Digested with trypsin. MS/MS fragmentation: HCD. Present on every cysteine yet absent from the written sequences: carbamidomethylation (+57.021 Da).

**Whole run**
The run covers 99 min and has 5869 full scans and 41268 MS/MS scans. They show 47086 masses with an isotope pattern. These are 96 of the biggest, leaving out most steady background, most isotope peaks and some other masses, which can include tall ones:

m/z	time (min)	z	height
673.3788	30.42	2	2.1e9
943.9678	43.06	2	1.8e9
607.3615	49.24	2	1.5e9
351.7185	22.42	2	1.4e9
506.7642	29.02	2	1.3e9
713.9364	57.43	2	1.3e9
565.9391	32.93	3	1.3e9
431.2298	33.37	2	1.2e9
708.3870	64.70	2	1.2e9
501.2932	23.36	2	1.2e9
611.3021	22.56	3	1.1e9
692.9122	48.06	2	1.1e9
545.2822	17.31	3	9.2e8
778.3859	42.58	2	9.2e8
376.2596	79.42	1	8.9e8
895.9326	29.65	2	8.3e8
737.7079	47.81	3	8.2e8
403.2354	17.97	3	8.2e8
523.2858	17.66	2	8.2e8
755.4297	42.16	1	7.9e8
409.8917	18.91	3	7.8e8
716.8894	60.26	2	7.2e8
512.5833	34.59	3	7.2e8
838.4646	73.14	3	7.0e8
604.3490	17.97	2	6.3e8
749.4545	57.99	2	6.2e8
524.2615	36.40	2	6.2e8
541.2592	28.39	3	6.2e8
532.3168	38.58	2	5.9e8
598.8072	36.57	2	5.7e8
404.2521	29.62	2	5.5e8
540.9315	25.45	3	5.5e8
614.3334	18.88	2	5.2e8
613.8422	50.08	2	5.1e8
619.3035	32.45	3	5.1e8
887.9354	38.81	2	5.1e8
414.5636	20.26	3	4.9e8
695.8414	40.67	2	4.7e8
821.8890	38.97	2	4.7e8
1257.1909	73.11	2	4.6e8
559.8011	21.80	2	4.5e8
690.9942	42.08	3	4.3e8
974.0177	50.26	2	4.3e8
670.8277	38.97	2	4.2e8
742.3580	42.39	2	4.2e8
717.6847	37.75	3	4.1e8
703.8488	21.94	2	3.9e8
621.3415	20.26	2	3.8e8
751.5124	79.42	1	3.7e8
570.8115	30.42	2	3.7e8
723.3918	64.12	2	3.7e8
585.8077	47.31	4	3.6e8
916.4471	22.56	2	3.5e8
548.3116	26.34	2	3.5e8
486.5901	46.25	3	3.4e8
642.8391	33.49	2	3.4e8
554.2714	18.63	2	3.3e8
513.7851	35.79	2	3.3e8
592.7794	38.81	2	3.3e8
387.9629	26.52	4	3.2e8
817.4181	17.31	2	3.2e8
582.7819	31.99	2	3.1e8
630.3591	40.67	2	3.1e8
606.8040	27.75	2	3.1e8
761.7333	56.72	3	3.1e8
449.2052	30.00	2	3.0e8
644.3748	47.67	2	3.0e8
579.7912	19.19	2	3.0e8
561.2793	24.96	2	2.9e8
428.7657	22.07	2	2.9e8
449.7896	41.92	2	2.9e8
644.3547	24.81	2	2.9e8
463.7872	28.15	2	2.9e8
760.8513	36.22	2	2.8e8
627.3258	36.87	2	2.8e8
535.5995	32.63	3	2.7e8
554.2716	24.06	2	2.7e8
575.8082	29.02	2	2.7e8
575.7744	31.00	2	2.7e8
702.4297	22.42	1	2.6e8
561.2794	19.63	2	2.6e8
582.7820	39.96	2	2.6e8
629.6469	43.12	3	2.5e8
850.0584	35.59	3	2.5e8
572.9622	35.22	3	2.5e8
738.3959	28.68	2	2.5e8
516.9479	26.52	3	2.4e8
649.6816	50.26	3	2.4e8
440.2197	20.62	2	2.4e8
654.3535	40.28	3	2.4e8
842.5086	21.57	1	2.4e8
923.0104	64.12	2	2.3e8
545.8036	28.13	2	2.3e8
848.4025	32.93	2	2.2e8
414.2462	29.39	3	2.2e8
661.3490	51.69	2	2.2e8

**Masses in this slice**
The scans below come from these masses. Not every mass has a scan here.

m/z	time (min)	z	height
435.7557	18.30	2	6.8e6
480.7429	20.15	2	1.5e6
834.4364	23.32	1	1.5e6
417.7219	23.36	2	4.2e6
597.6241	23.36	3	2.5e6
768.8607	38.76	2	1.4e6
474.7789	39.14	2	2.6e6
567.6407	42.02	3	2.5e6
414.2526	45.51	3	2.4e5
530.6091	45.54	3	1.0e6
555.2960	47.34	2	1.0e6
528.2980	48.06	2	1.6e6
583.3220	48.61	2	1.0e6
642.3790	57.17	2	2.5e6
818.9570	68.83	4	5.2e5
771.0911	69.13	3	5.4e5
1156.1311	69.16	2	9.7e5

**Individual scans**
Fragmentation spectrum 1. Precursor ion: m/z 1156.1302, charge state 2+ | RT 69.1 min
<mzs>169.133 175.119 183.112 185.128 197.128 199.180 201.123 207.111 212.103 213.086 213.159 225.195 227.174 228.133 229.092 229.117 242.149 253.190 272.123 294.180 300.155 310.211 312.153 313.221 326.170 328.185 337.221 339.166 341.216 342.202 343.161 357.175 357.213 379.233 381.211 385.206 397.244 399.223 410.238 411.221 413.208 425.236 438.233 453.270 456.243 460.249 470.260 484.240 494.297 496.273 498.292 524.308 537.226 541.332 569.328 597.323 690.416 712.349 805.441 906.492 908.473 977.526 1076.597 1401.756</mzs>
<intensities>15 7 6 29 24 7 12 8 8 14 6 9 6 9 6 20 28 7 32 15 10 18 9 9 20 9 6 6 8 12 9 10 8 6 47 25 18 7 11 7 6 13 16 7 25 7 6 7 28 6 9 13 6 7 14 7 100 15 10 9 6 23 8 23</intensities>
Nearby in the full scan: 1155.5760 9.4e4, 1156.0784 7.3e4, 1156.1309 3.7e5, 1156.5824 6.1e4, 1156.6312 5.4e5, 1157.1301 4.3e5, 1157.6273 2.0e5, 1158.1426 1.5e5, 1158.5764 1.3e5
Match: AIGVDLLNNPDLVATDPVISFK
ID confidence: 0.99
Fragment annotation: [(169.133, "int(PV-CO)"), (183.112, "int(IS-H2O)"), (185.128, "b2+"), (197.128, "int(PV)"), (199.180, "int(LL-CO)"), (201.123, "int(IS)"), (212.103, "int(NP)"), (213.086, "int(PD)"), (213.159, "int(LV)"), (227.174, "int(LL)"), (228.133, "int(LN)"), (229.092, "int(NN)"), (229.117, "int(DL)"), (242.149, "b3+"), (272.123, "int(GVD)"), (294.180, "y2+"), (310.211, "int(PVI)"), (312.153, "int(DPV)"), (313.221, "a4+"), (326.170, "int(PDL)"), (328.185, "int(VDL)"), (341.216, "b4+"), (342.202, "int(DLL)"), (381.211, "y3+"), (385.206, "int(IGVD)"), (397.244, "int(PVIS)"), (399.223, "int(DLVA)"), (425.236, "int(PDLV)"), (438.233, "b5-H2O+"), (456.243, "b5+"), (494.297, "y4+"), (496.273, "int(PDLVA)"), (541.332, "a6+"), (569.328, "b6+"), (597.323, "int(PDLVAT)"), (690.416, "y6+"), (805.441, "y7+"), (906.492, "y8+"), (977.526, "y9+"), (1076.597, "y10+"), (1401.756, "y13+")]

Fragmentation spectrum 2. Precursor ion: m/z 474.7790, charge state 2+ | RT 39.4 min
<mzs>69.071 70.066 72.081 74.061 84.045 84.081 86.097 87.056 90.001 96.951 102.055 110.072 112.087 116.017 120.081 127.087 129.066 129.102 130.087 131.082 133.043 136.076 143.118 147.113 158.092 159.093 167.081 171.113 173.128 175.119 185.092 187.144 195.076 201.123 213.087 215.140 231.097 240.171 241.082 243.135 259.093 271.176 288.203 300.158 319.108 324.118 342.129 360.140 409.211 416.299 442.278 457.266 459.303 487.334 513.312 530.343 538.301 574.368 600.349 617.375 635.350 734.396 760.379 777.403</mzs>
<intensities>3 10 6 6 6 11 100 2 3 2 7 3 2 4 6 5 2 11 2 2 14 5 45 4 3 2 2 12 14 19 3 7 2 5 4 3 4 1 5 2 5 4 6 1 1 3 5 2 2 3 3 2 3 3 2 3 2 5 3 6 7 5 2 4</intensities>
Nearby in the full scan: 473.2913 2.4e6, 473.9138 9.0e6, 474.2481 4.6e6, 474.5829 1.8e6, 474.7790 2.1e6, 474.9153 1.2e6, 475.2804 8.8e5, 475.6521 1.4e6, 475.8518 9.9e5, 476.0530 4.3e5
Match: SLIPSYIR
ID confidence: 0.65
Close rivals: other (0.35)
Fragment annotation: [(70.066, "imm P"), (86.097, "imm L/I"), (112.087, "imm R-NH3"), (136.076, "imm Y"), (158.092, "y1-NH3+"), (167.081, "int(PS-H2O)"), (173.128, "a2+"), (175.119, "y1+"), (185.092, "int(PS)"), (201.123, "b2+"), (271.176, "y2-NH3+"), (288.203, "y2+"), (538.301, "y4+"), (635.350, "y5+")]

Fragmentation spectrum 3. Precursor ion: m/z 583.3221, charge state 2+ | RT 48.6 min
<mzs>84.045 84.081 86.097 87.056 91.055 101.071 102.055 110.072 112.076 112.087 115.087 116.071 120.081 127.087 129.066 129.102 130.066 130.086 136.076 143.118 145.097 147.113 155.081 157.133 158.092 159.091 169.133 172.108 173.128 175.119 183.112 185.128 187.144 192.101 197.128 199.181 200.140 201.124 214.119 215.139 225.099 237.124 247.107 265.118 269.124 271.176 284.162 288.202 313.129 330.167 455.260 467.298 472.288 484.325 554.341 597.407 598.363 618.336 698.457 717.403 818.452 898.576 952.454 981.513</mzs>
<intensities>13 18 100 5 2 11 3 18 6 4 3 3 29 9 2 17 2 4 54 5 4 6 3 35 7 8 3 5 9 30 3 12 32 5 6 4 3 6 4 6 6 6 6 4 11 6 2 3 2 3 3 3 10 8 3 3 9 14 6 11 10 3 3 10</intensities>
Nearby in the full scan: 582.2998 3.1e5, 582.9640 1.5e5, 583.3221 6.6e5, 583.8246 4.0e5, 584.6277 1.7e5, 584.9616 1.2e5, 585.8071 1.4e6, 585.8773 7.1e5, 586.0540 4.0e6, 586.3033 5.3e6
Match: AIYTVGSWIR
ID confidence: 0.99
Fragment annotation: [(86.097, "imm L/I"), (112.087, "imm R-NH3"), (136.076, "imm Y"), (157.133, "a2+"), (158.092, "y1-NH3+"), (159.091, "imm W"), (173.128, "int(TV-CO)"), (175.119, "y1+"), (183.112, "int(TV-H2O)"), (185.128, "b2+"), (201.124, "int(TV)"), (237.124, "int(YT-CO)"), (247.107, "int(YT-H2O)"), (265.118, "int(YT)"), (271.176, "y2-NH3+"), (288.202, "y2+"), (618.336, "y5+"), (717.403, "y6+"), (818.452, "y7+"), (981.513, "y8+")]

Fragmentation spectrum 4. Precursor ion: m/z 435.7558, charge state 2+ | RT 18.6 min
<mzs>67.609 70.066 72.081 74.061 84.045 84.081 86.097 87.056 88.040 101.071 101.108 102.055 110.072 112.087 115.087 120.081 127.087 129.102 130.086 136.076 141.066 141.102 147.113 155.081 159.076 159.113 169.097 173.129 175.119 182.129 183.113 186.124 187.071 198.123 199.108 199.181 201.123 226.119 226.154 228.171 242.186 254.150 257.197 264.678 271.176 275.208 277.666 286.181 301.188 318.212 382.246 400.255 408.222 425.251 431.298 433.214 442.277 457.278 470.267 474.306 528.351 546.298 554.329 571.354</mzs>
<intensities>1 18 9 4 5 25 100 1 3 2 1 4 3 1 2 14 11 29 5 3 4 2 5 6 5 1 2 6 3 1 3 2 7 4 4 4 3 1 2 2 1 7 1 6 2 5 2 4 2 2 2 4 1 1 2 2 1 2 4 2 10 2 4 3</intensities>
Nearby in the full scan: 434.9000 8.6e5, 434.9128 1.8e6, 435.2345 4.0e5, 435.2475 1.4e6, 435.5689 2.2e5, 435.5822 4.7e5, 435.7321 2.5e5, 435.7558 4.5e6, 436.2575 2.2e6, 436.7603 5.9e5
Match: ADLPGVK[+43.0058]K
ID confidence: 0.60
Close rivals: other (0.40)
Fragment annotation: [(70.066, "imm P"), (72.081, "imm V"), (84.081, "imm K-NH3"), (86.097, "imm L/I"), (88.040, "imm D"), (101.108, "imm K"), (127.087, "int(PG-CO)"), (129.102, "y1-H2O+"), (130.086, "y1-NH3+"), (147.113, "y1+"), (155.081, "int(PG)"), (159.076, "a2+"), (187.071, "b2+"), (254.150, "int(PGV)"), (271.176, "int(VK[+43.0058])"), (277.666, "y5-NH3++"), (286.181, "y5++"), (301.188, "y2-NH3+"), (318.212, "y2+"), (400.255, "y3-NH3+"), (425.251, "int(PGVK[+43.0058])"), (457.278, "y4-NH3+"), (474.306, "y4+"), (554.329, "y5-NH3+"), (571.354, "y5+")]

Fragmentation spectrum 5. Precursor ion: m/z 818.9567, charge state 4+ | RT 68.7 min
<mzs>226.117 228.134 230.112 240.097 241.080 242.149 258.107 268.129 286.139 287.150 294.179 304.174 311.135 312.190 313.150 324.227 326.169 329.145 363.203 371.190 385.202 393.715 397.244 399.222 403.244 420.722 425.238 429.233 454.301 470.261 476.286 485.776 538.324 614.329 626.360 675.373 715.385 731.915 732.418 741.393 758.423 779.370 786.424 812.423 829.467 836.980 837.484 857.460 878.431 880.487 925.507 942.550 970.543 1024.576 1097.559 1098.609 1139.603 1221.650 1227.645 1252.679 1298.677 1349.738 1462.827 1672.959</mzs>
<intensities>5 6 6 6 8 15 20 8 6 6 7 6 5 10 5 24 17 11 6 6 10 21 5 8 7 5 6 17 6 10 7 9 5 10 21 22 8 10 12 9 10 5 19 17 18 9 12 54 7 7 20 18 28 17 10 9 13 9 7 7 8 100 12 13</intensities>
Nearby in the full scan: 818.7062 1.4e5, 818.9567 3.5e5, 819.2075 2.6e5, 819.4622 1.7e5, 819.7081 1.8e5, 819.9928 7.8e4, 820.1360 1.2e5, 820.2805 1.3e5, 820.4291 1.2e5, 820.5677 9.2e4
Match: FRVPTNAALQEALSTPILPLDVLADRPPEK isolated at M+1
ID confidence: 0.99
Fragment annotation: [(230.112, "int(QE-CO)"), (240.097, "int(QE-H2O)"), (242.149, "int(LQ)"), (258.107, "int(QE)"), (268.129, "int(STP-H2O)"), (286.139, "int(STP)"), (287.150, "b2-NH3+"), (294.179, "int(TPI-H2O)"), (304.174, "b2+"), (311.135, "int(QEA-H2O)"), (312.190, "int(TPI)"), (313.150, "int(PTN)"), (324.227, "int(PIL)"), (326.169, "int(PLD)"), (329.145, "int(QEA)"), (371.190, "int(LQE)"), (385.202, "b7-NH3++"), (393.715, "b7++"), (399.222, "int(LSTP)"), (403.244, "b3+"), (420.722, "b8-NH3++"), (425.238, "int(PLDV)"), (429.233, "b8++"), (470.261, "y4+"), (485.776, "b9++"), (538.324, "int(PLDVL)"), (614.329, "b11++"), (626.360, "y5+"), (675.373, "y12++"), (715.385, "b6+"), (731.915, "y13++"), (732.418, "y13++ isotope"), (741.393, "y6+"), (786.424, "b7+"), (812.423, "y7+"), (829.467, "y23+++"), (836.980, "y15++"), (837.484, "y15++ isotope"), (857.460, "b8+"), (925.507, "y8+"), (942.550, "a9+"), (970.543, "b9+"), (1024.576, "y9+"), (1098.609, "b10+"), (1139.603, "y10+"), (1227.645, "b11+"), (1252.679, "y11+"), (1298.677, "b12+"), (1349.738, "y12+"), (1462.827, "y13+"), (1672.959, "y15+")]

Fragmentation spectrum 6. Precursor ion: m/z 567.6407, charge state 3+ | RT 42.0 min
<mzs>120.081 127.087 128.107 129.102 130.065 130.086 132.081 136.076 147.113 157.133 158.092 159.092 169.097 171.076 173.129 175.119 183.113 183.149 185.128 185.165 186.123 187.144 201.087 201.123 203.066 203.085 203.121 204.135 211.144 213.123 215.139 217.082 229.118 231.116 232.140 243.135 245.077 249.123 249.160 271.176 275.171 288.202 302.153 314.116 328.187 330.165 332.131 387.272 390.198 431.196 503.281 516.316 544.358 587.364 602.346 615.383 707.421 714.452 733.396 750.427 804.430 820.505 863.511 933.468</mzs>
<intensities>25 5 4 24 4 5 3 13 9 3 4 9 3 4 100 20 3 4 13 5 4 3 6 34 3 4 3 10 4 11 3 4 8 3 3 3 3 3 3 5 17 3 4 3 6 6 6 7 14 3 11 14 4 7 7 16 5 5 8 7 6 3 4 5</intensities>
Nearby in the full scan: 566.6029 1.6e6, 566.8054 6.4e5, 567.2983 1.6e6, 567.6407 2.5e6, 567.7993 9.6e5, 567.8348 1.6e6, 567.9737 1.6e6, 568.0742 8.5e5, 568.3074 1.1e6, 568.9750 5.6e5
Match: LKEDAVSDEVVEVIR
ID confidence: 0.90
Fragment annotation: [(158.092, "y1-NH3+"), (175.119, "y1+"), (271.176, "y2-NH3+"), (288.202, "y2+"), (387.272, "y3+"), (516.316, "y4+"), (615.383, "y5+"), (714.452, "y6+")]
Probably mixed in: SLEAMVIDAGK, charge 2, m/z 567.30; its peaks: y1+ 147.113, b2+ 201.123, y2+ 204.135, y3+ 275.171, b3+ 330.165, y4+ 390.198, y5+ 503.281, y7+ 733.396, y8+ 804.430, y9+ 933.468

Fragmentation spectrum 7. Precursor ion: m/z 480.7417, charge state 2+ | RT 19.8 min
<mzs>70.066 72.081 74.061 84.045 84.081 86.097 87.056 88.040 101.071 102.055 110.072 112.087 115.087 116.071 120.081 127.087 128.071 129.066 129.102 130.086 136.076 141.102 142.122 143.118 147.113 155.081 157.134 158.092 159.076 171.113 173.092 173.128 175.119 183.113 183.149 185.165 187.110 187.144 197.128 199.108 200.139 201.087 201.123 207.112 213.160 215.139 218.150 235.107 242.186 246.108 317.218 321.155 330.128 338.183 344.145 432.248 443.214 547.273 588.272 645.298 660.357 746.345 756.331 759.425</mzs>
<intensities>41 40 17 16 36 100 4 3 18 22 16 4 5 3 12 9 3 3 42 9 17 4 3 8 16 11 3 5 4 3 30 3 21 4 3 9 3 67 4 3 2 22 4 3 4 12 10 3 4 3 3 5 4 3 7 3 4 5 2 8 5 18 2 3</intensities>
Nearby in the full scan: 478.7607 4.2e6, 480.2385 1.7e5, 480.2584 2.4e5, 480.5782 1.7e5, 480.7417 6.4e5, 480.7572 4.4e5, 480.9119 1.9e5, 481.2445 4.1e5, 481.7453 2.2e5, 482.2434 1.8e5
Match: TLTGSYYR
ID confidence: 0.99
Fragment annotation: [(74.061, "a1+"), (86.097, "imm L/I"), (112.087, "imm R-NH3"), (136.076, "imm Y"), (158.092, "y1-NH3+"), (175.119, "y1+"), (187.144, "a2+"), (197.128, "b2-H2O+"), (215.139, "b2+"), (246.108, "int(TGS)"), (321.155, "y2-NH3+"), (338.183, "y2+"), (588.272, "y4+"), (645.298, "y5+"), (746.345, "y6+")]
Probably mixed in: AEVIDDVAK, charge 2, m/z 480.26; its peaks: y1+ 147.113, b2+ 201.087, y2+ 218.150, y3+ 317.218, y4+ 432.248, y5+ 547.273, y6+ 660.357, y7+ 759.425

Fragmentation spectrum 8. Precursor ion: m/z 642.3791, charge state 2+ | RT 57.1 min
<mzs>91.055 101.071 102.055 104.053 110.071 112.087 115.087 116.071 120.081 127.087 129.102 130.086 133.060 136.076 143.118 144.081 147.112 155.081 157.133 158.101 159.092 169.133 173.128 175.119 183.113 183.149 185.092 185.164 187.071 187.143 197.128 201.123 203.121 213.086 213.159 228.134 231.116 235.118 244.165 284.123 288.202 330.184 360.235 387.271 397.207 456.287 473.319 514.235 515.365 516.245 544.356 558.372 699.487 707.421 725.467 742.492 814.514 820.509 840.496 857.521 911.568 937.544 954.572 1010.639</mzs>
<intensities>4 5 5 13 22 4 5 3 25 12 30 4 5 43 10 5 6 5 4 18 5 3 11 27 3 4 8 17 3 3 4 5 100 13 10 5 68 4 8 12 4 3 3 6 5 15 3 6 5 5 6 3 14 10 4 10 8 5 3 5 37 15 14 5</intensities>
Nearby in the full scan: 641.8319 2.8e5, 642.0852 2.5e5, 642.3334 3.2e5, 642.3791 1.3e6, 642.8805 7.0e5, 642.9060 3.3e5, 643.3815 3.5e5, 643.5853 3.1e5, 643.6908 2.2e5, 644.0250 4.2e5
Match: MVVPDALK[+43.0058]VLR
ID confidence: 0.80
Close rivals: other (0.20)
Fragment annotation: [(104.053, "imm M"), (112.087, "imm R-NH3"), (175.119, "y1+"), (203.121, "a2+"), (231.116, "b2+"), (284.123, "int(PDA)"), (288.202, "y2+"), (330.184, "b3+"), (387.271, "y3+"), (397.207, "int(PDAL)"), (558.372, "y4+"), (725.467, "y6-NH3+"), (742.492, "y6+"), (840.496, "y7-NH3+"), (857.521, "y7+"), (937.544, "y8-NH3+"), (954.572, "y8+")]

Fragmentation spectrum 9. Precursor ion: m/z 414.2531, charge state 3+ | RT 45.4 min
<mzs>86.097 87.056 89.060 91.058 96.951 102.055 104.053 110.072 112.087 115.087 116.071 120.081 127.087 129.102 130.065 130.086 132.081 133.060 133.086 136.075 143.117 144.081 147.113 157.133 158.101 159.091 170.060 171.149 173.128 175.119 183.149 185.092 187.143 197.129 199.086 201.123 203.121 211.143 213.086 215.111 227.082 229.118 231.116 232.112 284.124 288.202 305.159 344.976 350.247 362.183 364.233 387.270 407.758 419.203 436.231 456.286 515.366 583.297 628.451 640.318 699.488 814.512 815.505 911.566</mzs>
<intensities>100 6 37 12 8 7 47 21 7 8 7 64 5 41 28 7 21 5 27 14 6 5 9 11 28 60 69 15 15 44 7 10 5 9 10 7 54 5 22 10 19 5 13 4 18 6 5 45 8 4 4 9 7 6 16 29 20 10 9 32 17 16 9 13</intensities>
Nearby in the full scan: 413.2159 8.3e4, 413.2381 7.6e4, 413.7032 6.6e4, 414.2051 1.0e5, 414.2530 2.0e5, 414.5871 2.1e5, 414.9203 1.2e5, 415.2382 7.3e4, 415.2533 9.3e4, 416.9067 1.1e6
Match: MVVPDALKVLR
ID confidence: 0.99
Fragment annotation: [(86.097, "imm L/I"), (104.053, "imm M"), (112.087, "imm R-NH3"), (175.119, "y1+"), (203.121, "a2+"), (231.116, "b2+"), (284.124, "int(PDA)"), (288.202, "y2+"), (350.247, "y6++"), (387.270, "y3+"), (407.758, "y7++"), (456.286, "y8++"), (515.366, "y4+"), (628.451, "y5+"), (699.488, "y6+"), (814.512, "y7+"), (911.566, "y8+")]

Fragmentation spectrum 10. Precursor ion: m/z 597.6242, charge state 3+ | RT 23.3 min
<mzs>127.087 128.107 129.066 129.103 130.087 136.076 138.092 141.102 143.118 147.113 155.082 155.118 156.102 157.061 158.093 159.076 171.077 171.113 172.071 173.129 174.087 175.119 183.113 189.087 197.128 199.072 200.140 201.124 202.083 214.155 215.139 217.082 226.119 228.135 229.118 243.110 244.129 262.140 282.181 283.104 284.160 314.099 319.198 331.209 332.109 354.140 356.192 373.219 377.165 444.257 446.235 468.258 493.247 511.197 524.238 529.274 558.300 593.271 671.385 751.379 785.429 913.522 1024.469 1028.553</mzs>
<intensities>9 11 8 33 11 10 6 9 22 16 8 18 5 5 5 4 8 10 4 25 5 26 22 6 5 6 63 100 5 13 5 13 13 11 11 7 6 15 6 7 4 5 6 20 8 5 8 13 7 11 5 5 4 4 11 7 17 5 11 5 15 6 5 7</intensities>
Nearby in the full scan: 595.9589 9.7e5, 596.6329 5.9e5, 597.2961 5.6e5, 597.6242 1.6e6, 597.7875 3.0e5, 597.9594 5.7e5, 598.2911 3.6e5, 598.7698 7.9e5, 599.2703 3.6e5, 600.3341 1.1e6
Match: DLTDDTTDKNLNAPTR isolated at M+1
ID confidence: 0.99
Fragment annotation: [(158.093, "y1-NH3+"), (175.119, "y1+"), (201.124, "a2+"), (229.118, "b2+"), (314.099, "int(TDD-H2O)"), (332.109, "int(TDD)"), (356.192, "y3-NH3+"), (373.219, "y3+"), (444.257, "y4+"), (558.300, "y5+"), (671.385, "y6+"), (785.429, "y7+"), (913.522, "y8+"), (1028.553, "y9+")]

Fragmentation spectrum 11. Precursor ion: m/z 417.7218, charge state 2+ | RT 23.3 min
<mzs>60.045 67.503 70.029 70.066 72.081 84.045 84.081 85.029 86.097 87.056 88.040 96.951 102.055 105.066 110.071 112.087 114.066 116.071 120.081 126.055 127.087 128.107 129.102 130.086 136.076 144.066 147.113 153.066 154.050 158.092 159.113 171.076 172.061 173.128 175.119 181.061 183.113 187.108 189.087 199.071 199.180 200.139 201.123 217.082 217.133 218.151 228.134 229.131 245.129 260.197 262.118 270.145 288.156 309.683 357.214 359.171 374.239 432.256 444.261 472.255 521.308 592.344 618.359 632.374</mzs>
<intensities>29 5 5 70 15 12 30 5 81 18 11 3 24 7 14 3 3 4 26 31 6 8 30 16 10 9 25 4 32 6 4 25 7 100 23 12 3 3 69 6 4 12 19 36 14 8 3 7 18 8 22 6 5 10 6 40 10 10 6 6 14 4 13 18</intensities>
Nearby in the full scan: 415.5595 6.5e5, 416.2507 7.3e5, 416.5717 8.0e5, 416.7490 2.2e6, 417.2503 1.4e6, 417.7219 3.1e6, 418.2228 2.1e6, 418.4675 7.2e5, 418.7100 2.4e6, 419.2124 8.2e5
Match: SEPFNLK
ID confidence: 0.95
Fragment annotation: [(60.045, "a1+"), (70.066, "imm P"), (84.045, "imm E-H2O"), (84.081, "imm K-NH3"), (86.097, "imm L/I"), (87.056, "imm N"), (102.055, "imm E"), (120.081, "imm F"), (129.102, "y1-H2O+"), (130.086, "y1-NH3+"), (147.113, "y1+"), (189.087, "a2+"), (199.071, "b2-H2O+"), (217.082, "b2+"), (260.197, "y2+"), (309.683, "y5++"), (357.214, "y3-NH3+"), (359.171, "int(PFN)"), (374.239, "y3+"), (472.255, "int(PFNL)"), (521.308, "y4+"), (618.359, "y5+")]

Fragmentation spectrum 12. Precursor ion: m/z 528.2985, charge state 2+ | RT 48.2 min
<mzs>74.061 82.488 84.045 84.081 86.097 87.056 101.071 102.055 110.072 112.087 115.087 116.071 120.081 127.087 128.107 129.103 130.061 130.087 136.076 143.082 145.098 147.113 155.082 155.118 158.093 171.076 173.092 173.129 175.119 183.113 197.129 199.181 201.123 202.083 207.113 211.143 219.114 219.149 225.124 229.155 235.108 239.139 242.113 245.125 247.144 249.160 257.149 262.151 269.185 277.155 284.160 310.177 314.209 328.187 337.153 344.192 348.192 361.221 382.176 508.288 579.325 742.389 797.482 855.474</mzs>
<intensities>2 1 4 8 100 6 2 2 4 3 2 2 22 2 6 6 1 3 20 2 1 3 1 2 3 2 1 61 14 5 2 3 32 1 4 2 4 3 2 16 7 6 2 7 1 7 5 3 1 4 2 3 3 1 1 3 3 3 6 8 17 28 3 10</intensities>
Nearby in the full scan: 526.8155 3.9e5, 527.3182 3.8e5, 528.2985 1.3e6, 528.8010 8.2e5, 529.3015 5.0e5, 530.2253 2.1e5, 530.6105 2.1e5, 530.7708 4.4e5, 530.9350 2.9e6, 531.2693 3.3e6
Match: SLIYAFVSR
ID confidence: 0.99
Fragment annotation: [(86.097, "imm L/I"), (112.087, "imm R-NH3"), (120.081, "imm F"), (136.076, "imm Y"), (158.093, "y1-NH3+"), (173.129, "a2+"), (175.119, "y1+"), (183.113, "b2-H2O+"), (201.123, "b2+"), (207.113, "int(YA-CO)"), (219.114, "int(AF)"), (219.149, "int(FV-CO)"), (235.108, "int(YA)"), (245.125, "y2-NH3+"), (247.144, "int(FV)"), (249.160, "int(IY-CO)"), (262.151, "y2+"), (277.155, "int(IY)"), (314.209, "b3+"), (344.192, "y3-NH3+"), (348.192, "int(IYA)"), (361.221, "y3+"), (382.176, "int(YAF)"), (508.288, "y4+"), (579.325, "y5+"), (742.389, "y6+"), (855.474, "y7+")]

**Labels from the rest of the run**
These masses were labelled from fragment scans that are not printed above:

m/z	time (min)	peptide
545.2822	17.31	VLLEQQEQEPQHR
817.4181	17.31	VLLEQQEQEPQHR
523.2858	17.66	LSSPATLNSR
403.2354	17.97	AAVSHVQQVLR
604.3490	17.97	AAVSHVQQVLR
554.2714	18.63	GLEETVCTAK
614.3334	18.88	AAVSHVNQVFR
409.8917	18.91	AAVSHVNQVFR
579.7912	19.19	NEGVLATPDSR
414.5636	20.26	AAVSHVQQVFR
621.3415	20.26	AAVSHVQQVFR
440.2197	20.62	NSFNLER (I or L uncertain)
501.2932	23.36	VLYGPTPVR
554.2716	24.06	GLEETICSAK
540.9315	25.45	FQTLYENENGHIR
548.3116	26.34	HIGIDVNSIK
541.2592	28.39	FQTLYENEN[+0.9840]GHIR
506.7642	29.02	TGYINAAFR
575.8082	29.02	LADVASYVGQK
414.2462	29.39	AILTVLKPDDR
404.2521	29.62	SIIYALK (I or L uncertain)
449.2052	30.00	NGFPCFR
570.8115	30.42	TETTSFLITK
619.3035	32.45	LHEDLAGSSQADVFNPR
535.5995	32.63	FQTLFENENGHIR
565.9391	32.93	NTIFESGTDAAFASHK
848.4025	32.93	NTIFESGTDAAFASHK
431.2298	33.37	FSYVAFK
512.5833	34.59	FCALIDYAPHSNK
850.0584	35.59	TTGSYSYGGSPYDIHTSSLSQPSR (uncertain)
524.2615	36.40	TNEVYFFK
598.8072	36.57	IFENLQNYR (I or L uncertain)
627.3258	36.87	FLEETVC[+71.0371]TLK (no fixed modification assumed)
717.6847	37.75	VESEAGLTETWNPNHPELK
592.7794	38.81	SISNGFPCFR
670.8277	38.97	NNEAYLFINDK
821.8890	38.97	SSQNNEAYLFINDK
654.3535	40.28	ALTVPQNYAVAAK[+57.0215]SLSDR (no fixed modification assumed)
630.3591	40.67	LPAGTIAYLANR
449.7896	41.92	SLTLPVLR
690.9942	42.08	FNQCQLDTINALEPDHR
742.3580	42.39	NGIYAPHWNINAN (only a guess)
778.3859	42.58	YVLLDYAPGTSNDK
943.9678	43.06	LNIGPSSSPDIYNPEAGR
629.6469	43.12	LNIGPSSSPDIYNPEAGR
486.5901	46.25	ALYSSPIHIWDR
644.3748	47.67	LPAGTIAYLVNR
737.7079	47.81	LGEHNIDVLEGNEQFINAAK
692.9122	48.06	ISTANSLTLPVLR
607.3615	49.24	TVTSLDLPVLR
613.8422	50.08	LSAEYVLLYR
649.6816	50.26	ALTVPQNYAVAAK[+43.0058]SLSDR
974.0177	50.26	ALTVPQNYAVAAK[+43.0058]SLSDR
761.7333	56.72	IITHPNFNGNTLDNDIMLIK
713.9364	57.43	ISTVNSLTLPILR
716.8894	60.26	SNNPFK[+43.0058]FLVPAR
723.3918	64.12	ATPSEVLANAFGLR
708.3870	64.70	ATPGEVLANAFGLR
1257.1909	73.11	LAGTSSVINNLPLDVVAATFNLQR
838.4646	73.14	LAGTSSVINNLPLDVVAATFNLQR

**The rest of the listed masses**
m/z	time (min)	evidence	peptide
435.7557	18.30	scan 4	ADLPGVK[+43.0058]K (uncertain)
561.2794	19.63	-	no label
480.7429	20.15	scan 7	TLTGSYYR
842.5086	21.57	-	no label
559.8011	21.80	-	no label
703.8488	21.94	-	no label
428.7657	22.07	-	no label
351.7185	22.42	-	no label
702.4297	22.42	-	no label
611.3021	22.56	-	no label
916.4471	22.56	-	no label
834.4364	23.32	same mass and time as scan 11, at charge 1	SEPFNLK
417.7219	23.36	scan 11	SEPFNLK
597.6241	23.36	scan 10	DLTDDTTDKNLNAPTR isolated at M+1
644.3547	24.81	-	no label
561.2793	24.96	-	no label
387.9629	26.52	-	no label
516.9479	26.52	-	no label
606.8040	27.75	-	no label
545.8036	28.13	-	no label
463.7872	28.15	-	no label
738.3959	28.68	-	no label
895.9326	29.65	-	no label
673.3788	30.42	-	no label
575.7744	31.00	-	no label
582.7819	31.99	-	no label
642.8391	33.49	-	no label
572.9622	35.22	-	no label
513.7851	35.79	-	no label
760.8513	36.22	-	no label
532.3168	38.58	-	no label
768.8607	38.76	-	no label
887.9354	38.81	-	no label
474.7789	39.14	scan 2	SLIPSYIR (uncertain)
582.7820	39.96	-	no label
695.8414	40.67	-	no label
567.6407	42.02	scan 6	LKEDAVSDEVVEVIR
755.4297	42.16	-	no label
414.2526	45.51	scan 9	MVVPDALKVLR
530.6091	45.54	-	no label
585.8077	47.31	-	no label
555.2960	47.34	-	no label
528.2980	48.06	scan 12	SLIYAFVSR
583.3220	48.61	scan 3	AIYTVGSWIR
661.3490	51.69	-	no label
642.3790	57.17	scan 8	MVVPDALK[+43.0058]VLR (uncertain)
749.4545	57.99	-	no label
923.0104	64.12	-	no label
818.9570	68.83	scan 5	FRVPTNAALQEALSTPILPLDVLADRPPEK isolated at M+1
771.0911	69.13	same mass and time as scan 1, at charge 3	AIGVDLLNNPDLVATDPVISFK
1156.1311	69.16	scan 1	AIGVDLLNNPDLVATDPVISFK
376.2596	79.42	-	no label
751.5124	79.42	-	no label